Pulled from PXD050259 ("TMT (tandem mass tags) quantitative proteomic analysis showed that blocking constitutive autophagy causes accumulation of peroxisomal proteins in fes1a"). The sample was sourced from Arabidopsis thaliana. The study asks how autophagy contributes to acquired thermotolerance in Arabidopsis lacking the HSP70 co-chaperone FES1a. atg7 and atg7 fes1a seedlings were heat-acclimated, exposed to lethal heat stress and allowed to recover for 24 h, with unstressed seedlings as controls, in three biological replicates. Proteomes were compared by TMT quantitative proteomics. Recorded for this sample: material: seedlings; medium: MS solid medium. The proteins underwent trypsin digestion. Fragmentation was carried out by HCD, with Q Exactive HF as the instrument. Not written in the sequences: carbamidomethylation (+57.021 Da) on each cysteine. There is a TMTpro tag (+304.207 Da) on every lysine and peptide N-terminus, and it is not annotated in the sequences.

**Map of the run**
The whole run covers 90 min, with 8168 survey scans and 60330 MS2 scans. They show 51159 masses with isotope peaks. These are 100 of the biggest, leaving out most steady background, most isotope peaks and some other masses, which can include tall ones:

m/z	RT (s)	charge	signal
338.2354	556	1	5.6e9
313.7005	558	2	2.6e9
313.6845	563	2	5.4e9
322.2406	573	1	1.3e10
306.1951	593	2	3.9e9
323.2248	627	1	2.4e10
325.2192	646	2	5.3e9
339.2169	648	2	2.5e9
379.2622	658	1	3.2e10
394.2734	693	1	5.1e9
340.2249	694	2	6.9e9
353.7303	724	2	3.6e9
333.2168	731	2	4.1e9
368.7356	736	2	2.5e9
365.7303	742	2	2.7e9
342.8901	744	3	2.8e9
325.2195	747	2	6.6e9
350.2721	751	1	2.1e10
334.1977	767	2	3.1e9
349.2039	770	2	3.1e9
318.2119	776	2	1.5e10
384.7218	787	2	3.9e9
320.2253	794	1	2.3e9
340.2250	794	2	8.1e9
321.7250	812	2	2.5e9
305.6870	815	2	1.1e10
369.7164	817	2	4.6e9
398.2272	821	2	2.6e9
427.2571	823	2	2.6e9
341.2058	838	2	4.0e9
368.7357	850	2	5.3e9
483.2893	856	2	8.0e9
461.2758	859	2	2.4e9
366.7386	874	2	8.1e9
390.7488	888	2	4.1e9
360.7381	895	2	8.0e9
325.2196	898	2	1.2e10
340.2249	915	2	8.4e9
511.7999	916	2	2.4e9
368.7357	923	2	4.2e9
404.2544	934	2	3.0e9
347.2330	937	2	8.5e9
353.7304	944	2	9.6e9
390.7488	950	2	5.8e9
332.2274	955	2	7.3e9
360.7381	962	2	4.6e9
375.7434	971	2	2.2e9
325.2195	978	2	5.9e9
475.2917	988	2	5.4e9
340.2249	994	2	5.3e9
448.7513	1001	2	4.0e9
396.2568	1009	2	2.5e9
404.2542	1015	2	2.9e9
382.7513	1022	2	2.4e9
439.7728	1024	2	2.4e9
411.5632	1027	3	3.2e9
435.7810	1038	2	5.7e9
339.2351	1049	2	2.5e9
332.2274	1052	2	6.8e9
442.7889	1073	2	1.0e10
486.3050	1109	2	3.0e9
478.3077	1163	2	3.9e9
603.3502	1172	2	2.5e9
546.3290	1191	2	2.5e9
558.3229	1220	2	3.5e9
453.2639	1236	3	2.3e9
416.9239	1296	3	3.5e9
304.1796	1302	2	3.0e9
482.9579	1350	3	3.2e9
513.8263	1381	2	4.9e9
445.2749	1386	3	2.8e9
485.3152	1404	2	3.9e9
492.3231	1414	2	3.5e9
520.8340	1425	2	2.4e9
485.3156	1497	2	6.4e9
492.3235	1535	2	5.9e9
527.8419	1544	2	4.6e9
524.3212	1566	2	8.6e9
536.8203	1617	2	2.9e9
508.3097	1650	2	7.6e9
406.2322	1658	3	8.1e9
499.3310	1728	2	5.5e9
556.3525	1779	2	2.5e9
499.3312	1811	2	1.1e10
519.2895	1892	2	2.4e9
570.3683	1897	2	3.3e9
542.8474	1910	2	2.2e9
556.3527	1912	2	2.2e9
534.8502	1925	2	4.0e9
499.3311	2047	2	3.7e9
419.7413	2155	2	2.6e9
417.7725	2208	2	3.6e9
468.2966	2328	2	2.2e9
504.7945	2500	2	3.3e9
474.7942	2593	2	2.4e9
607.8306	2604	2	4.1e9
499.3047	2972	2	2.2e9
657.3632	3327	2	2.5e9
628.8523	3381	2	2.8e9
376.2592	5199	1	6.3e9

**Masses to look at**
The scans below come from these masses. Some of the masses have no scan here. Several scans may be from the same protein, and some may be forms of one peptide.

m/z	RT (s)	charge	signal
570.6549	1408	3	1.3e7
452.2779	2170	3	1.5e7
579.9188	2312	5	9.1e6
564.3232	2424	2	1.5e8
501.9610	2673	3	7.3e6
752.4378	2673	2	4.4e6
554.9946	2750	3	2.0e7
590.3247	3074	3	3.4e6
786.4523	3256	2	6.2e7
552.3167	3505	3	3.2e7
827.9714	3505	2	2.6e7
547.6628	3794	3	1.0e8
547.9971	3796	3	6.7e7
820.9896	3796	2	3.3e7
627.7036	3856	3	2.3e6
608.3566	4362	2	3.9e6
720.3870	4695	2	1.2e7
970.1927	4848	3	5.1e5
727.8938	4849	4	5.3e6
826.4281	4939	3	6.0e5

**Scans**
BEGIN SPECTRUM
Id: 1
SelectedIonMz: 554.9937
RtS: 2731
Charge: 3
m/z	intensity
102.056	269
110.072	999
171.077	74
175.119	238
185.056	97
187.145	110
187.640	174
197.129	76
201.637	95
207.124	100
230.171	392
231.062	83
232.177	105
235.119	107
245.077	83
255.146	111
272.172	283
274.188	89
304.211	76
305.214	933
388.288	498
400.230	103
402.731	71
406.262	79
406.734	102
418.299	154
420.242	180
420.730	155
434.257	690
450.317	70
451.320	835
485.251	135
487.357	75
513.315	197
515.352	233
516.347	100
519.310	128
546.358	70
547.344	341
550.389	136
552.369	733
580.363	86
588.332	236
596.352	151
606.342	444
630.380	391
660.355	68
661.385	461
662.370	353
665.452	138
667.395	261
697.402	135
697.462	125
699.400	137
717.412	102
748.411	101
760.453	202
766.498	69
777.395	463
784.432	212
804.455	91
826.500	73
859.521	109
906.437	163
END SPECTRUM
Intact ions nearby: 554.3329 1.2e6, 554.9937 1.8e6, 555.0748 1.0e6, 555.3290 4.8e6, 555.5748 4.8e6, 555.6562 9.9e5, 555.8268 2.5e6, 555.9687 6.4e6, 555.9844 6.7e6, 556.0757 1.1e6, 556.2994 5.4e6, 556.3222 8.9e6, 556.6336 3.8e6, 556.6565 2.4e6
Ranked matches:
#1 LQDVVHSEK, probability 99%
From: Cyclin-dependent kinase A-1 (CDKA-1, P24100)
Assignments:
imm(E)	102.056
imm(H)	110.072
cleaved tag	305.214
y4^2	402.731
b1	418.299
y1	451.320
b2	546.358
y2	580.363
b3	661.385
y3	667.395
b4	760.453
y4	804.455
b5	859.521
Probably co-isolated: EIDDENKTLTK (4+, m/z 555.32): b2 547.344, y2 552.369, b3 662.370, y3 665.452, y4 766.498, b4 777.395, b5 906.437

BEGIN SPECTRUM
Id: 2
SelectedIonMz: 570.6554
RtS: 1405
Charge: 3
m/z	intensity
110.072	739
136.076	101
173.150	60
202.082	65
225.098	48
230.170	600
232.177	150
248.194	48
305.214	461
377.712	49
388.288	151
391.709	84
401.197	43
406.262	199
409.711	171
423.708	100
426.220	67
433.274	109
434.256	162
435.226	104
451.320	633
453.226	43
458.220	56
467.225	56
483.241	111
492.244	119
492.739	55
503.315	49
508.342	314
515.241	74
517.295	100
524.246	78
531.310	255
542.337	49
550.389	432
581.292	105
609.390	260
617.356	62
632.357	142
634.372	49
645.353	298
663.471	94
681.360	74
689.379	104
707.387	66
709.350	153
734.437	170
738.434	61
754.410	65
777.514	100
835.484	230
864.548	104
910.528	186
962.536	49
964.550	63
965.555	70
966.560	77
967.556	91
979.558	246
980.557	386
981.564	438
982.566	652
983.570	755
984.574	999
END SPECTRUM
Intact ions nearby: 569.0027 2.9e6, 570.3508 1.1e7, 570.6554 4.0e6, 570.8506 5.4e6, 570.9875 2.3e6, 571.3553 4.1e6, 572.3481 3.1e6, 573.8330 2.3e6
Ranked matches:
#1 EM[+15.9949]QHSNIVK, probability 99%
From: Cyclin-dependent kinase A-1 (CDKA-1, P24100)
Assignments:
imm(H)	110.072
cleaved tag	305.214
a1	406.262
b4^2	423.708
b1	434.256
y1	451.320
b5-H2O^2	458.220
b5^2	467.225
b6-H2O^2	515.241
b2-CH4SO	517.295
b6^2	524.246
y2	550.389
b2	581.292
b3-CH4SO	645.353
y3	663.471
a3	681.360
b3	709.350
y4	777.514
y5	864.548
y6-NH3	984.574

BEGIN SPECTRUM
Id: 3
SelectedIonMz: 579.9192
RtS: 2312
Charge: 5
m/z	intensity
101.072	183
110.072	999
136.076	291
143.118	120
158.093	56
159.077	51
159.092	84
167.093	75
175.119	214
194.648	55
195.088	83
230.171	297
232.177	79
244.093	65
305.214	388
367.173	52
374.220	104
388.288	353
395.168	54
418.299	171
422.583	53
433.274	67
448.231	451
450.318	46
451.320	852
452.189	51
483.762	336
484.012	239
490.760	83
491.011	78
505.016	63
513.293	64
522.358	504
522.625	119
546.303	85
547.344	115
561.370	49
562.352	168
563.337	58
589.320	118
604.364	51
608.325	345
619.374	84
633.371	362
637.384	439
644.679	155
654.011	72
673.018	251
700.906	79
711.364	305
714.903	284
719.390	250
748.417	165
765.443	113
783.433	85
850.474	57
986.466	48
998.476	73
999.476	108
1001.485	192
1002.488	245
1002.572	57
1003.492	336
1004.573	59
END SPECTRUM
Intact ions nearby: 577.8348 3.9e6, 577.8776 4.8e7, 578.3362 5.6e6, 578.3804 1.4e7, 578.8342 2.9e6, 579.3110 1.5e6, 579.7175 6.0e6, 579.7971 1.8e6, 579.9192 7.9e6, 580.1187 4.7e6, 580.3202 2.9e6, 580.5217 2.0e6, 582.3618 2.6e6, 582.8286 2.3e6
Ranked matches:
#1 LEGDNKYHAEGHGLQDAK with an M+1 precursor, probability 99%
From: Ubiquitin C-terminal hydrolase 12 (UBP12, Q9FPT1)
Assignments:
imm(Q)	101.072
imm(H)	110.072
imm(Y)	136.076
int. GH-CO	167.093
int. GH	195.088
int. QD	244.093
cleaved tag	305.214
y4-H2O^2	374.220
int. HAEG	395.168
b1	418.299
y1	451.320
y2	522.358
b8^3	522.625
b9^3	546.303
b2	547.344
b10^3	589.320
b3	604.364
b11^3	608.325
y3-H2O	619.374
b6^2	633.371
y3	637.384
b12^3	654.011
b13^3	673.018
b7^2	714.903
b4	719.390
y4-NH3	748.417
y4	765.443
b8^2	783.433

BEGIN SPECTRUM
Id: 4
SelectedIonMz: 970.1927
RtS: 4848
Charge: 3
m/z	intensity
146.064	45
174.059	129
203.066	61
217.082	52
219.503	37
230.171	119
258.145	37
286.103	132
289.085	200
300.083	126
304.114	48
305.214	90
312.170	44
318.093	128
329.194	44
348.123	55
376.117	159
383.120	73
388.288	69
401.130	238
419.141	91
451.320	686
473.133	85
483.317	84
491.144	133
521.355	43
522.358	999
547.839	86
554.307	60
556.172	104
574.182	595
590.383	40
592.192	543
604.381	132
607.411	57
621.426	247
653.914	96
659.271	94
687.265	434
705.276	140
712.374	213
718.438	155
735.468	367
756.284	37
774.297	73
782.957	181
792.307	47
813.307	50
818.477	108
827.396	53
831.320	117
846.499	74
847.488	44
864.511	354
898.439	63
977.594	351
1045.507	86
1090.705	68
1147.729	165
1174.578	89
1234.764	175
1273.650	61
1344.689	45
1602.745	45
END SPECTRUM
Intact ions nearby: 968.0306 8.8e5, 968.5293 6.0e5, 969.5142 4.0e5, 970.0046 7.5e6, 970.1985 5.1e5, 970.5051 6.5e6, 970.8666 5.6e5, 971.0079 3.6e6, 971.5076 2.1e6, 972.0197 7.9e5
Ranked matches:
#1 KIDELVEEAVEFADASPQPGR, probability 99%
From: Pyruvate dehydrogenase E1 component subunit alpha-3, chloroplastic (PDH-E1 ALPHA, O24457)
Assignments:
cleaved tag	305.214
y3-NH3	312.170
y3	329.194
b3^2	483.317
b4^2	547.839
y5	554.307
b5^2	604.381
b6^2	653.914
y7	712.374
b7^2	718.438
b8^2	782.957
b9^2	818.477
y8	827.396
y9	898.439
y10	1045.507
y15	1602.745

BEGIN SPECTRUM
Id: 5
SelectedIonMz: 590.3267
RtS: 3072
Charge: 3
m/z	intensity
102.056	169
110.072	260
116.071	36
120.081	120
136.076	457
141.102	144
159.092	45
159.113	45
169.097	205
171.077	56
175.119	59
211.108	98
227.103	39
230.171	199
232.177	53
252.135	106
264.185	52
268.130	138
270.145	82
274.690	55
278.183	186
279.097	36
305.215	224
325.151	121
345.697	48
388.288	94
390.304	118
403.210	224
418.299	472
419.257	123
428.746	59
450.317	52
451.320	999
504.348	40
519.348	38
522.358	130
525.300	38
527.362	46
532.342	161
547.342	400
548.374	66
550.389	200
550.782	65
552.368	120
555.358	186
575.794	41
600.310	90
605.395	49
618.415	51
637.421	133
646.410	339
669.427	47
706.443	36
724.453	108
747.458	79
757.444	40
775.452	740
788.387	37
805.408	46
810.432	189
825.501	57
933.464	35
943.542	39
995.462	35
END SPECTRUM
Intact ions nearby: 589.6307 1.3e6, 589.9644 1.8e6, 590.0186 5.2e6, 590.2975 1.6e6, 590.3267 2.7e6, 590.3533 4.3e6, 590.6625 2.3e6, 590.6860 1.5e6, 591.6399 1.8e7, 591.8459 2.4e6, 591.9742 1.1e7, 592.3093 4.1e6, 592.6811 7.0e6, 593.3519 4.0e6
Ranked matches:
#1 LHVSDEDFAK, probability 99%
From: Ubiquitin C-terminal hydrolase 12 (UBP12, Q9FPT1)
Assignments:
imm(E)	102.056
imm(H)	110.072
imm(F)	120.081
b2^2	278.183
cleaved tag	305.215
a1	390.304
b1	418.299
b5^2	428.746
y1	451.320
y2-H2O	504.348
y2	522.358
a2	527.362
b7^2	550.782
b2	555.358
y3	669.427

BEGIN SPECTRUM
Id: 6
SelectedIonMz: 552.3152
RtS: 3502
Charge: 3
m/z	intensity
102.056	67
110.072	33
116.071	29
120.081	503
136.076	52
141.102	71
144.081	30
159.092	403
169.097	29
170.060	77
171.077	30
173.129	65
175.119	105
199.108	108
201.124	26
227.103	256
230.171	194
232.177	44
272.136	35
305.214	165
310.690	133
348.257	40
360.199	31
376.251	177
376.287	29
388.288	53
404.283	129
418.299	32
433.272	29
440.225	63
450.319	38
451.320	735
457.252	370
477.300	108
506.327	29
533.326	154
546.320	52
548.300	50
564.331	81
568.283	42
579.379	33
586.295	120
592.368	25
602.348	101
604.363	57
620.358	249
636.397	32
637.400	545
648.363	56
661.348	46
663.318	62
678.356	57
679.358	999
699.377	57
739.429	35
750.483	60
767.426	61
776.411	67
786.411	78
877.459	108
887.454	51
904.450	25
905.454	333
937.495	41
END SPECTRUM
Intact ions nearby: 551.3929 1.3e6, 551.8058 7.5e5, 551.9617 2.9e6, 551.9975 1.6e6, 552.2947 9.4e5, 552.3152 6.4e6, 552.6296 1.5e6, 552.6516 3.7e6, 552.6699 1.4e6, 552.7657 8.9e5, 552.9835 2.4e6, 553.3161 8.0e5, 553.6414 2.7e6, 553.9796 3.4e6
Ranked matches:
#1 ATSDPEIWK, probability 99%
From: Pyruvate dehydrogenase E1 component subunit alpha-3, chloroplastic (PDH-E1 ALPHA, O24457)
Assignments:
imm(E)	102.056
imm(W)	159.092
int. PE-CO	199.108
int. PE	227.103
cleaved tag	305.214
y2-NH3^2	310.690
a1	348.257
b1	376.251
y1	451.320
b2	477.300
b3	564.331
y2	637.400
b4-H2O	661.348
b4	679.358
y3	750.483
b5	776.411
a6	877.459
b6	905.454
Probably co-isolated: VESFTSIEPANR (3+, m/z 551.96): y1 175.119, y3 360.199, y4 457.252, b2 533.326, y5 586.295, b3 620.358, y6 699.377, b4 767.426, y7 786.411, y8 887.454

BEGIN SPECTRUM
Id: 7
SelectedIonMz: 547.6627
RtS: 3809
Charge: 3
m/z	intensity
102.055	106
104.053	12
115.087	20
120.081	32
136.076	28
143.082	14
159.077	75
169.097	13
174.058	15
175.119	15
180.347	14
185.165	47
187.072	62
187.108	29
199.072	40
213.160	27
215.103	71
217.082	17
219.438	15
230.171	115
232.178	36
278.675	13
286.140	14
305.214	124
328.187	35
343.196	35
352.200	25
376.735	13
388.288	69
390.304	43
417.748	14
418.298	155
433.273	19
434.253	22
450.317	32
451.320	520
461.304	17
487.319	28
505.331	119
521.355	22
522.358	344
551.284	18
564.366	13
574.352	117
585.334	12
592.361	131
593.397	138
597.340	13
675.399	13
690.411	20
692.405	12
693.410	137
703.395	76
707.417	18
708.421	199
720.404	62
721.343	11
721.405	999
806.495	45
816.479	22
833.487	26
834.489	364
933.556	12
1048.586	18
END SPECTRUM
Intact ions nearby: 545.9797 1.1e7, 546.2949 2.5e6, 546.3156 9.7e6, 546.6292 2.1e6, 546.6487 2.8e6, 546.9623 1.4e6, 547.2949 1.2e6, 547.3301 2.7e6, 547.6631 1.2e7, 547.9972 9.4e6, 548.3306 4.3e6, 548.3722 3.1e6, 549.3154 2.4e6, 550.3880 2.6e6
Ranked matches:
#1 LSSELVDAAK, probability 99%
From: Small ribosomal subunit protein uS7cz/uS7cy (rps7-A, P61841)
Assignments:
imm(E)	102.055
int. AA-CO	115.087
int. AA	143.082
int. DA-CO	159.077
int. LV-CO	185.165
int. DA	187.072
int. VD-CO	187.108
int. SE-H2O	199.072
int. LV	213.160
int. VD	215.103
int. SE	217.082
int. VDA	286.140
cleaved tag	305.214
int. LVD	328.187
a1	390.304
b1	418.298
y1	451.320
b2-H2O	487.319
b2	505.331
y2	522.358
a3	564.366
b3-H2O	574.352
b3	592.361
y3	593.397
y4-H2O	690.411
a4	693.410
b4-H2O	703.395
y4	708.421
b4	721.405
a5	806.495
b5-H2O	816.479
b5	834.489
b6	933.556
b7	1048.586

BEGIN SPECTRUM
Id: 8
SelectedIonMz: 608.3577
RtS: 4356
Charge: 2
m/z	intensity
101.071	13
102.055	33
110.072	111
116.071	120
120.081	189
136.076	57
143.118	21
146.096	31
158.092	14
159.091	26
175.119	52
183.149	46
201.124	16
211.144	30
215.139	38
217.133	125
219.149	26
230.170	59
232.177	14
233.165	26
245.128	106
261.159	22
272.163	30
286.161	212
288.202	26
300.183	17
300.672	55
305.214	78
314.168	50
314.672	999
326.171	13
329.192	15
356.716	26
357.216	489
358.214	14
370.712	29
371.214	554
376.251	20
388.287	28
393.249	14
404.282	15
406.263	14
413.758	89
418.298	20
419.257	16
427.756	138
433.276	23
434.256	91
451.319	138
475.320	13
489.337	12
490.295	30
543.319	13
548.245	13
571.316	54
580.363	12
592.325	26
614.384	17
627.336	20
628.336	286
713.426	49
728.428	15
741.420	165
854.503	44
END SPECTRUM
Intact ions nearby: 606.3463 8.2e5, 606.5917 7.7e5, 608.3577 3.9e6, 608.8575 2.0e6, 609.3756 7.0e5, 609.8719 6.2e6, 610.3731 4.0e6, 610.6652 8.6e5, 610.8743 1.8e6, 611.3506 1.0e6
Ranked matches:
#1 EHGIIFVP, probability 99%
From: Ribosomal L18p/L5e family protein (C24_LOCUS13284, A0A5S9XEB4)
Assignments:
imm(E)	102.055
imm(H)	110.072
y1	116.071
imm(F)	120.081
y2	215.139
cleaved tag	305.214
b4^2	371.214
a1	406.263
b5^2	427.756
b1	434.256
a2	543.319
b2	571.316
b3	628.336
a4	713.426
b4	741.420
b5	854.503

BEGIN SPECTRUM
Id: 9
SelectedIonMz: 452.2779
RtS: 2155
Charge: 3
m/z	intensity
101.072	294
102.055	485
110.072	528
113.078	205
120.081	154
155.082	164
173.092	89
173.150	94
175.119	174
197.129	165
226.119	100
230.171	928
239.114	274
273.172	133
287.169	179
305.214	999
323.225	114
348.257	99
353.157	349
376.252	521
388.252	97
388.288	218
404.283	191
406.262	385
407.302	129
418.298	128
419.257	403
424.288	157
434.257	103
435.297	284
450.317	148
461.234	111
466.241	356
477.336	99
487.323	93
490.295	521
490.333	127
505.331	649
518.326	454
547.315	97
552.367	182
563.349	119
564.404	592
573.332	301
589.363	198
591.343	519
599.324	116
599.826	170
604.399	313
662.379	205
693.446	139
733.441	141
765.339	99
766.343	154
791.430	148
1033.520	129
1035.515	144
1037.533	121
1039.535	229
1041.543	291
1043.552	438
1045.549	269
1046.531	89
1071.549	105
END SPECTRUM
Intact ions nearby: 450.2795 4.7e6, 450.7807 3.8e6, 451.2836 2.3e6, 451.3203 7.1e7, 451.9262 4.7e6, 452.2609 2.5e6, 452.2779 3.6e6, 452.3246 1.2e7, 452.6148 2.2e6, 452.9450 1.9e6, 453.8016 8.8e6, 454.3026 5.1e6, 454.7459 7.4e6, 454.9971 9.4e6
Ranked matches:
#1 ANTAELK, probability 70%
From: Ubiquitin C-terminal hydrolase 12 (UBP12, Q9FPT1), if the peptide is right
Assignments:
imm(E)	102.055
cleaved tag	305.214
a1	348.257
b1	376.252
b2	490.295
a3	563.349
y2	564.404
b3-H2O	573.332
b3	591.343
b4	662.379
y3	693.446
b5	791.430

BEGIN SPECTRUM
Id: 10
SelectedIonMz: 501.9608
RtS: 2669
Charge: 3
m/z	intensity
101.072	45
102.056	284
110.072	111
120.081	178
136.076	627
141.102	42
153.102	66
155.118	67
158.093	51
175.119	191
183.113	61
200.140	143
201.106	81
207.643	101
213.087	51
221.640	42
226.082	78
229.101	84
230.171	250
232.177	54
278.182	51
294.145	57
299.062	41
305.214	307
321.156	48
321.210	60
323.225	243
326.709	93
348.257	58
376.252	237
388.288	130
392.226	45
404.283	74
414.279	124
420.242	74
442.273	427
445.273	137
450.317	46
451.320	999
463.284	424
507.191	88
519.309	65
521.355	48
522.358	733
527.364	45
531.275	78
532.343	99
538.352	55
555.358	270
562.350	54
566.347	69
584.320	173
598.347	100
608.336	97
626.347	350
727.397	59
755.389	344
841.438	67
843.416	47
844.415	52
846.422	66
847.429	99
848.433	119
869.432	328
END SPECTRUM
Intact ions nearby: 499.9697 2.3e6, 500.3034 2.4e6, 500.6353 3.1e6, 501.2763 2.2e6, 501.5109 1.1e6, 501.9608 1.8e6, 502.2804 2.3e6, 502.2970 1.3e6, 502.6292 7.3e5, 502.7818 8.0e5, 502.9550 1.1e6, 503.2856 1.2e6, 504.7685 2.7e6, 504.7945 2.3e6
Ranked matches:
#1 ASYENIAK, probability 99%
From: Rac-like GTP-binding protein ARAC4 (ARAC4, Q38919)
Assignments:
imm(E)	102.056
imm(Y)	136.076
cleaved tag	305.214
a1	348.257
b1	376.252
b2-H2O	445.273
y1	451.320
b2	463.284
y2	522.358
a3	598.347
b3-H2O	608.336
b3	626.347
a4	727.397
b4	755.389
a5	841.438
b5	869.432

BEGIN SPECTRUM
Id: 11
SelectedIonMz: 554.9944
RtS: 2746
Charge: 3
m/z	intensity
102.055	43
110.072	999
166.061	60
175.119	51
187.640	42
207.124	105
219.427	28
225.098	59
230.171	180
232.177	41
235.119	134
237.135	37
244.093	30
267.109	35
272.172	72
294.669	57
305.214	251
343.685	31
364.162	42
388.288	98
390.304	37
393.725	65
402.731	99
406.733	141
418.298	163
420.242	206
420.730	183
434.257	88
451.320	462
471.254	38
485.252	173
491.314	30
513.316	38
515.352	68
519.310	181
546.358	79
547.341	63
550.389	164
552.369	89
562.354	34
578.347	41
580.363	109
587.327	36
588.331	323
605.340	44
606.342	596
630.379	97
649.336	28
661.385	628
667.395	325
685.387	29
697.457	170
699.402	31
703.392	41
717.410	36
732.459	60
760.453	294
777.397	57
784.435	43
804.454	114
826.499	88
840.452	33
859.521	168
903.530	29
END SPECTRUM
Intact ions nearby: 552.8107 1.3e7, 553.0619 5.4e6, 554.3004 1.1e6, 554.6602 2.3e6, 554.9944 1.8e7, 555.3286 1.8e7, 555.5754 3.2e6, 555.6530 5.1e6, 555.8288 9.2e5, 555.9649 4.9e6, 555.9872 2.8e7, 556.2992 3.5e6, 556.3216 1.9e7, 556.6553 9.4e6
The same precursor as scan 1 and at about the same time. Recurring here: scan 1's b3, b4, b5, y1, y2, y3, y4 and y4^2.
Ranked matches:
#1 LQDVVHSEK, probability 99%
From: Cyclin-dependent kinase A-1 (CDKA-1, P24100)
Assignments:
imm(E)	102.055
imm(H)	110.072
int. HS	225.098
int. VH	237.135
int. QD	244.093
cleaved tag	305.214
a1	390.304
y4-H2O^2	393.725
y4^2	402.731
b1	418.298
y1	451.320
b2	546.358
y2-H2O	562.354
y2	580.363
b3	661.385
y3	667.395
a4	732.459
b4	760.453
y4	804.454
b5	859.521
y5	903.530

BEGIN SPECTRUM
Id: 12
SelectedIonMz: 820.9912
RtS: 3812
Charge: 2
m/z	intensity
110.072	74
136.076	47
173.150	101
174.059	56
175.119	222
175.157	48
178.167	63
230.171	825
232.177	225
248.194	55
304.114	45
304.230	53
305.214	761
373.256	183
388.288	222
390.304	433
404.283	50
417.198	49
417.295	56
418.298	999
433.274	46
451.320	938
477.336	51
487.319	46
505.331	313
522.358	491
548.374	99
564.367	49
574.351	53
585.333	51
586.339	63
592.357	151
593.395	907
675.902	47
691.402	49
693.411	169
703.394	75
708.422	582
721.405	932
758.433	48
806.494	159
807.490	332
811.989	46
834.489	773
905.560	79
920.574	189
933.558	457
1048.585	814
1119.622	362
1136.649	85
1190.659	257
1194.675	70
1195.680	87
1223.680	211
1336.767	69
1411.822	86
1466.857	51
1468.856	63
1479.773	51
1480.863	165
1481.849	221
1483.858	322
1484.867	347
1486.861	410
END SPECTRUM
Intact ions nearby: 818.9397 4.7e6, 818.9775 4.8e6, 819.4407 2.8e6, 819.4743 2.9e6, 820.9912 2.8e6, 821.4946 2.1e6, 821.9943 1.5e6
The same neutral mass as scan 7, in a different charge state and at about the same time. Shared peaks include scan 7's b4, b5, b6, b7, y1, y2, y3 and y4.
Ranked matches:
#1 LSSELVDAAK, probability 99%
From: Small ribosomal subunit protein uS7cz/uS7cy (rps7-A, P61841)
Assignments:
int. SSE	304.114
cleaved tag	305.214
a1	390.304
int. SSEL	417.198
b1	418.298
y1	451.320
a2	477.336
b2-H2O	487.319
b2	505.331
y2	522.358
a3	564.367
b3-H2O	574.351
b3	592.357
y3	593.395
y4-NH3	691.402
a4	693.411
b4-H2O	703.394
y4	708.422
b4	721.405
a5	806.494
y5	807.490
precursor-H2O^2	811.989
b5	834.489
a6	905.560
y6	920.574
b6	933.558
b7	1048.585
b8	1119.622
y8	1136.649
b9	1190.659
y9	1223.680

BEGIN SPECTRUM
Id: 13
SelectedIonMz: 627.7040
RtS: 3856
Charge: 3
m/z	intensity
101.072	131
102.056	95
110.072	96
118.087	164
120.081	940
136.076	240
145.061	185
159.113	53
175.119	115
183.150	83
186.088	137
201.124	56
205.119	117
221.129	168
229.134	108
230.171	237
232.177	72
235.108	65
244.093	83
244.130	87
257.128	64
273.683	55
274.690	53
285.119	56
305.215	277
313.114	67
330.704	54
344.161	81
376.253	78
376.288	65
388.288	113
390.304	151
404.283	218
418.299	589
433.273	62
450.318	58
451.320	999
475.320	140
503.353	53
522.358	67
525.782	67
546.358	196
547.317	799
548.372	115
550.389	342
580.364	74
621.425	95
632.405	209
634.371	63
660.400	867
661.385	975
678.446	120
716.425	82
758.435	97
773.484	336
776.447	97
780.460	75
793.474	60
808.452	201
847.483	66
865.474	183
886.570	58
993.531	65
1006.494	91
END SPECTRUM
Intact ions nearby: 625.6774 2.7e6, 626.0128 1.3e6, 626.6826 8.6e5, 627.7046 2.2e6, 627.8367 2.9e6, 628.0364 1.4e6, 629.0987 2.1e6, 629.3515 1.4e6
Ranked matches:
#1 AGNILLDSN[+0.9840]GAVK, probability 98%
From: Protein kinase domain-containing protein (At5g14720, A0A384KAM9)
Assignments:
int. N[+0.9840]GA	244.093
cleaved tag	305.215
b1	376.253
b2	433.273
y1	451.320
b3	547.317
y2	550.389
y3	621.425
a4	632.405
b4	660.400
y4	678.446
b5	773.484
y5-NH3	776.447
y5	793.474
b6	886.570

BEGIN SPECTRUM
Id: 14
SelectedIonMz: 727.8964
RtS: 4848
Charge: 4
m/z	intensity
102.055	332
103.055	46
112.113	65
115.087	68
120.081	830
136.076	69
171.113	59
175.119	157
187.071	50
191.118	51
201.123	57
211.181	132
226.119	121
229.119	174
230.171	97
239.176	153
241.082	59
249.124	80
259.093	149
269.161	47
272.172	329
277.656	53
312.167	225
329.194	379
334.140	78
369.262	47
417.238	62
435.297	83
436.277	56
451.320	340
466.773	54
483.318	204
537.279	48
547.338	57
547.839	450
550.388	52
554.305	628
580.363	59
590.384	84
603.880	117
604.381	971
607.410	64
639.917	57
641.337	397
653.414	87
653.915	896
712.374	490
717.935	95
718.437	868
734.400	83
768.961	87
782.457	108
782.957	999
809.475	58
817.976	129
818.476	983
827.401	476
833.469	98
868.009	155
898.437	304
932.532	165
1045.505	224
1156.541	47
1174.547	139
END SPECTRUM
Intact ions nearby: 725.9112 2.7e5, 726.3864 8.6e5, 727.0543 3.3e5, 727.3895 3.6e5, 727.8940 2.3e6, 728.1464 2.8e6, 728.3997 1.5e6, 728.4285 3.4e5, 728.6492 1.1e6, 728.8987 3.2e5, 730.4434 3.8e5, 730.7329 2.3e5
Same neutral mass as scan 4, at another charge and at about the same time. Recurring here: that scan's b8^2, b9^2, y3, y5, y7, y8, y9 and y10.
Ranked matches:
#1 KIDELVEEAVEFADASPQPGR, probability 99%
From: Pyruvate dehydrogenase E1 component subunit alpha-3, chloroplastic (PDH-E1 ALPHA, O24457)
Assignments:
imm(E)	102.055
imm(F)	120.081
int. AV	171.113
y1	175.119
int. AD	187.071
int. ID-CO	201.123
int. PQ	226.119
int. ID	229.119
int. EE-H2O	241.082
int. EE	259.093
y5^2	277.656
y3-NH3	312.167
y3	329.194
int. FAD	334.140
b1^2	369.262
b3^2	483.318
y5-NH3	537.279
b4^2	547.839
y5	554.305
b5^2	604.381
y6	641.337
b6^2	653.915
y7	712.374
b7^2	718.437
b8^2	782.957
b9-H2O^2	809.475
b9^2	818.476
y8	827.401
b10^2	868.009
y9	898.437
b11^2	932.532
y10	1045.505
y11-H2O	1156.541
y11	1174.547

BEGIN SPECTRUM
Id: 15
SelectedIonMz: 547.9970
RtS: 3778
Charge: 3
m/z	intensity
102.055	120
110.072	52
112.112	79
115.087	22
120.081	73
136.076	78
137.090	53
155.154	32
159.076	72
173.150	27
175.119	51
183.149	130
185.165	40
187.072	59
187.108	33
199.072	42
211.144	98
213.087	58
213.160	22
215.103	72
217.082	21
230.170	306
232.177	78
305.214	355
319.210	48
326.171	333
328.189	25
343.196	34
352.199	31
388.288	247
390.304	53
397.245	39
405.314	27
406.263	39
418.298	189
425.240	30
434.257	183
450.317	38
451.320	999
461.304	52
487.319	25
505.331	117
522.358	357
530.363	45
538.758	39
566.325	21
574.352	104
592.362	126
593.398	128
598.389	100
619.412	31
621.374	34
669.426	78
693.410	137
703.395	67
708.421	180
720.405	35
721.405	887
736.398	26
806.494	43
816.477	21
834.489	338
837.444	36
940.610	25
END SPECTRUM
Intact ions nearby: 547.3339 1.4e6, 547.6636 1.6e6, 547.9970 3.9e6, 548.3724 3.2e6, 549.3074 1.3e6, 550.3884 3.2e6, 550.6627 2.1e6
Ranked matches:
#1 LSSELVDAAK with an M+1 precursor, probability 99%
From: Small ribosomal subunit protein uS7cz/uS7cy (rps7-A, P61841)
Assignments:
imm(E)	102.055
int. DA-CO	159.076
int. LV-CO	185.165
int. DA	187.072
int. VD-CO	187.108
int. SE-H2O	199.072
int. LV	213.160
int. VD	215.103
int. SE	217.082
cleaved tag	305.214
int. LVD	328.189
a1	390.304
b1	418.298
y1	451.320
b2-H2O	487.319
b2	505.331
y2	522.358
b3-H2O	574.352
b3	592.362
y3	593.398
a4	693.410
b4-H2O	703.395
y4	708.421
b4	721.405
a5	806.494
b5-H2O	816.477
b5	834.489

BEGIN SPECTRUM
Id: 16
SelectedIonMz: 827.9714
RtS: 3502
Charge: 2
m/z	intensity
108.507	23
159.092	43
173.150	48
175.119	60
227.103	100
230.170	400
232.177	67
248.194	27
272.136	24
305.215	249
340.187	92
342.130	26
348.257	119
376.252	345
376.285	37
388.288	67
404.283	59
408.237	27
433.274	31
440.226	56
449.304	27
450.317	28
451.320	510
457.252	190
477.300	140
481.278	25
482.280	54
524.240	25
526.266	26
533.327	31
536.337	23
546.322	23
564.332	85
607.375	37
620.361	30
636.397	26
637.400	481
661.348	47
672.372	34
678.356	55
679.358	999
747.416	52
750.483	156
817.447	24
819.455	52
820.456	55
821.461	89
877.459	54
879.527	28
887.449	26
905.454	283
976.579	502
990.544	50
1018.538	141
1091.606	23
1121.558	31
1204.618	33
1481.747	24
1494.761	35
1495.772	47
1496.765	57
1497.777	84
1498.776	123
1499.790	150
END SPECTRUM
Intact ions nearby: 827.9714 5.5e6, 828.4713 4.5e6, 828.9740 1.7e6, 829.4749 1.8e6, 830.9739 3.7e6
The same neutral mass as scan 6, at another charge and at about the same time. The peaks in common include that scan's b1, b2, b3, b4, b6, y1, y2 and y3.
Ranked matches:
#1 ATSDPEIWK, probability 99%
From: Pyruvate dehydrogenase E1 component subunit alpha-3, chloroplastic (PDH-E1 ALPHA, O24457)
Assignments:
imm(W)	159.092
int. PE	227.103
cleaved tag	305.215
int. PEI	340.187
int. DPE	342.130
a1	348.257
b1	376.252
a2	449.304
y1	451.320
b2	477.300
int. PEIW	526.266
a3	536.337
b3-H2O	546.322
b3	564.332
y2	637.400
b4-H2O	661.348
b4	679.358
y3	750.483
precursor-NH3^2	819.455
a6	877.459
y4	879.527
b6-H2O	887.449
b6	905.454
y5	976.579
a7	990.544
b7	1018.538
y6	1091.606
b8	1204.618

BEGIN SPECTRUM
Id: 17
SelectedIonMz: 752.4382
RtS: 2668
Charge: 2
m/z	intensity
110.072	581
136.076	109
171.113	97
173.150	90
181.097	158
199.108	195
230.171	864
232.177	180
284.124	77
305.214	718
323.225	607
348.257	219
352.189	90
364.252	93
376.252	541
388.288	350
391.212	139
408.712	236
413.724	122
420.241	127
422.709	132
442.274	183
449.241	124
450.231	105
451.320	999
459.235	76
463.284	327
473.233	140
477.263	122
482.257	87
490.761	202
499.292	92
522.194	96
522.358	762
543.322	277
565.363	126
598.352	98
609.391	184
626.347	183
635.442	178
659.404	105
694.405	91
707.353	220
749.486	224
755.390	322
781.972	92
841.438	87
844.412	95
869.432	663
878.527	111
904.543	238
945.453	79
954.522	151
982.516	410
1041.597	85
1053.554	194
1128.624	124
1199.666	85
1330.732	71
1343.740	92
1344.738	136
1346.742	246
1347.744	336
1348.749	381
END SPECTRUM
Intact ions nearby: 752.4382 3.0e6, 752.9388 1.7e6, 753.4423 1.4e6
Same neutral mass as scan 10, in a different charge state and at about the same time. The peaks in common include scan 10's b1, b2, b3, b4, b5, y1 and y2.
Ranked matches:
#1 ASYENIAK, probability 99%
From: Rac-like GTP-binding protein ARAC4 (ARAC4, Q38919)
Assignments:
imm(Y)	136.076
cleaved tag	305.214
a1	348.257
b1	376.252
y1	451.320
b2	463.284
y2	522.358
a3	598.352
b3	626.347
y3	635.442
y4	749.486
b4	755.390
a5	841.438
b5	869.432
y5	878.527
a6	954.522
b6	982.516
y6	1041.597
b7	1053.554
y7	1128.624

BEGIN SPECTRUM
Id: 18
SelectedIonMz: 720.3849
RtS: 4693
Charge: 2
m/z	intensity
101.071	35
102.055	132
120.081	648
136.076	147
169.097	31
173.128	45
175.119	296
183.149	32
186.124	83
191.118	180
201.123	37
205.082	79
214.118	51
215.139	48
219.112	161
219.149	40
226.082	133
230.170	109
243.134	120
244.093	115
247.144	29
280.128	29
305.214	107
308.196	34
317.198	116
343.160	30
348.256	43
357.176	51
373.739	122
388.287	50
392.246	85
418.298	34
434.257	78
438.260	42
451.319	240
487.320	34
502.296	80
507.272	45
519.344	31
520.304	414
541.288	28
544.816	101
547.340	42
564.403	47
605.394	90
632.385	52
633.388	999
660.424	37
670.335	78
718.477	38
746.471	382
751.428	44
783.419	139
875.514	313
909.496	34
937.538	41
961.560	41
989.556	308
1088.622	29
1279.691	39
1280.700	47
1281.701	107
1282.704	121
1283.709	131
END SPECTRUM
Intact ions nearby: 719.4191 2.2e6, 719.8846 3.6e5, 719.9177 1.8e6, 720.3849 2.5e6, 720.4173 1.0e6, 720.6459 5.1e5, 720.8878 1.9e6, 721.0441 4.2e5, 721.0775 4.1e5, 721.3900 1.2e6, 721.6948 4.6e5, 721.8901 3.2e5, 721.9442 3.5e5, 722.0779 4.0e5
Ranked matches:
#1 SQLLENVFAD, probability 99%
From: Pyruvate dehydrogenase E1 component subunit alpha-3, chloroplastic (PDH-E1 ALPHA, O24457)
Assignments:
imm(Q)	101.071
imm(E)	102.055
imm(F)	120.081
int. NV-CO	186.124
int. FA-CO	191.118
y2	205.082
int. NV	214.118
int. LE-CO	215.139
int. FA	219.112
int. VF-CO	219.149
int. EN-H2O	226.082
int. LE	243.134
int. EN	244.093
int. VF	247.144
cleaved tag	305.214
int. ENV	343.160
int. LEN	357.176
b1	392.246
b2-H2O	502.296
b2	520.304
a3	605.394
b3	633.388
a4	718.477
b4	746.471
b5	875.514
a6	961.560
b6	989.556
b7	1088.622

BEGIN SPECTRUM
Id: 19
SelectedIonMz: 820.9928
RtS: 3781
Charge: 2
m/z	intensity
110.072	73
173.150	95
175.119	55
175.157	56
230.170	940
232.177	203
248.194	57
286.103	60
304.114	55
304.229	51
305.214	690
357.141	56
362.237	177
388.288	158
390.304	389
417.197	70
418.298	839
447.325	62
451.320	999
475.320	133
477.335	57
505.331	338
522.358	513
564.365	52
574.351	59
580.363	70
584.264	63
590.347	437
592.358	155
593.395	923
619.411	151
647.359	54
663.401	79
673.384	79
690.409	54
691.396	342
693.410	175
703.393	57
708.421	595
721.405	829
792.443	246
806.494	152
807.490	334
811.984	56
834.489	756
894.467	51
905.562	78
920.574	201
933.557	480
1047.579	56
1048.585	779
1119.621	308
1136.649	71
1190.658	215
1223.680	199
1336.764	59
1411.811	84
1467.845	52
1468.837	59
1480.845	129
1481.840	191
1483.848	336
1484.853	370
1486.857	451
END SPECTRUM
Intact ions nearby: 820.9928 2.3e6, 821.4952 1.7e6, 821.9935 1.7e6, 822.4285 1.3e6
Same precursor as scan 12. Shared peaks include scan 12's y1, y2, y3, y4, y5, y6, y8 and y9.
Ranked matches:
#1 LSSELVDAAK, probability 99%
From: Small ribosomal subunit protein uS7cz/uS7cy (rps7-A, P61841)
Assignments:
int. SSE-H2O	286.103
int. SSE	304.114
cleaved tag	305.214
a1	390.304
int. SSEL	417.197
b1	418.298
y1	451.320
a2	477.335
b2	505.331
y2	522.358
a3	564.365
b3-H2O	574.351
b3	592.358
y3	593.395
y4-H2O	690.409
y4-NH3	691.396
a4	693.410
b4-H2O	703.393
y4	708.421
b4	721.405
a5	806.494
y5	807.490
precursor-H2O^2	811.984
b5	834.489
a6	905.562
y6	920.574
b6	933.557
b7	1048.585
b8	1119.621
y8	1136.649
b9	1190.658
y9	1223.680

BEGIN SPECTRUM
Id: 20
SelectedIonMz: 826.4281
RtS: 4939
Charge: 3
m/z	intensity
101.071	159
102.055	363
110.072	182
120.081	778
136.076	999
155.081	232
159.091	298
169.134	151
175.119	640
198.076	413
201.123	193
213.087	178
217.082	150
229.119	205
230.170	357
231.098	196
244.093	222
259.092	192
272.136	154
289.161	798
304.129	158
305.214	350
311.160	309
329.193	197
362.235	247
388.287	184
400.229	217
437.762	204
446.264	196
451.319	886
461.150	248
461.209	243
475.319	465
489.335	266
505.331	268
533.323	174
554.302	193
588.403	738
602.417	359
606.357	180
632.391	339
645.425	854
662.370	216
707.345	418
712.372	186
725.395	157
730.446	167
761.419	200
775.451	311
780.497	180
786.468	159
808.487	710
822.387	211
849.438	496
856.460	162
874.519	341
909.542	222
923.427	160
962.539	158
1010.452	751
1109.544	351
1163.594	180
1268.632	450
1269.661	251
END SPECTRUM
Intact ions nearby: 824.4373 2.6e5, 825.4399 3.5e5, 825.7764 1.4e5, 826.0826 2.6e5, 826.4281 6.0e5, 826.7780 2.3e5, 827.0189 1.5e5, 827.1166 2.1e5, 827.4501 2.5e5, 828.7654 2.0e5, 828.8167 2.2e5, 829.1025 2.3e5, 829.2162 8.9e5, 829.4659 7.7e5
Ranked matches:
#1 IDELVEEAVEFADASPQPGR with an M+1 precursor, probability 70%
From: Pyruvate dehydrogenase E1 component subunit alpha-3, chloroplastic (PDH-E1 ALPHA, O24457), if the peptide is right
Assignments:
imm(Q)	101.071
imm(E)	102.055
imm(F)	120.081
y1	175.119
cleaved tag	305.214
y3	329.193
a2	505.331
b2	533.323
y5	554.302
b3	662.370
y7	712.372
b4	775.451
b5	874.519

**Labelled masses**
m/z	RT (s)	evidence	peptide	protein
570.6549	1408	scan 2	EM[+15.9949]QHSNIVK	CDKA-1
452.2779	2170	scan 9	ANTAELK (uncertain)	UBP12, if the peptide is right
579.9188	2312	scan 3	LEGDNKYHAEGHGLQDAK with an M+1 precursor	UBP12
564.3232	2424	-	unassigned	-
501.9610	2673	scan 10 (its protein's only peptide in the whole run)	ASYENIAK	ARAC4 (rests on one peptide)
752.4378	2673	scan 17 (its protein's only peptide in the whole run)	ASYENIAK	ARAC4 (rests on one peptide)
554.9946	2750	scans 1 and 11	LQDVVHSEK	CDKA-1
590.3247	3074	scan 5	LHVSDEDFAK	UBP12
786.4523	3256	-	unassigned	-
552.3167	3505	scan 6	ATSDPEIWK	PDH-E1 ALPHA
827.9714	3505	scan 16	ATSDPEIWK	PDH-E1 ALPHA
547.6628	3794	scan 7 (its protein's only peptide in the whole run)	LSSELVDAAK	rps7-A (rests on one peptide)
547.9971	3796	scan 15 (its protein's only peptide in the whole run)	LSSELVDAAK with an M+1 precursor	rps7-A (rests on one peptide)
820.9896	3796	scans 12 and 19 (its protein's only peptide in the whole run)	LSSELVDAAK	rps7-A (rests on one peptide)
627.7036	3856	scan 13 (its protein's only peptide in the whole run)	AGNILLDSN[+0.9840]GAVK	Protein kinase domain-containing protein (A0A384KAM9) (rests on one peptide)
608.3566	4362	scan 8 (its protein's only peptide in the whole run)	EHGIIFVP	Ribosomal L18p/L5e family protein (A0A5S9XEB4) (rests on one peptide)
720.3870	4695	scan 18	SQLLENVFAD	PDH-E1 ALPHA
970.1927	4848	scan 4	KIDELVEEAVEFADASPQPGR	PDH-E1 ALPHA
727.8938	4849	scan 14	KIDELVEEAVEFADASPQPGR	PDH-E1 ALPHA
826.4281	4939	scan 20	IDELVEEAVEFADASPQPGR with an M+1 precursor (uncertain)	PDH-E1 ALPHA, if the peptide is right

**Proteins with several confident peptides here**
- Scans 1, 2 and 11: 2 peptides of Cyclin-dependent kinase A-1 (CDKA-1, P24100). These scans cover residues 57-74 of its 294 residues.
- Scans 3 and 5: 2 peptides of Ubiquitin C-terminal hydrolase 12 (UBP12, Q9FPT1). These scans cover residues 359-376 and 1040-1049 of its 1116 residues. Scan 9 may belong here too.
- Scans 4, 6, 14, 16 and 18: 3 peptides of Pyruvate dehydrogenase E1 component subunit alpha-3, chloroplastic (PDH-E1 ALPHA, O24457). These scans cover residues 267-275 and 372-402 of its 428 residues. Scan 20 may belong here too.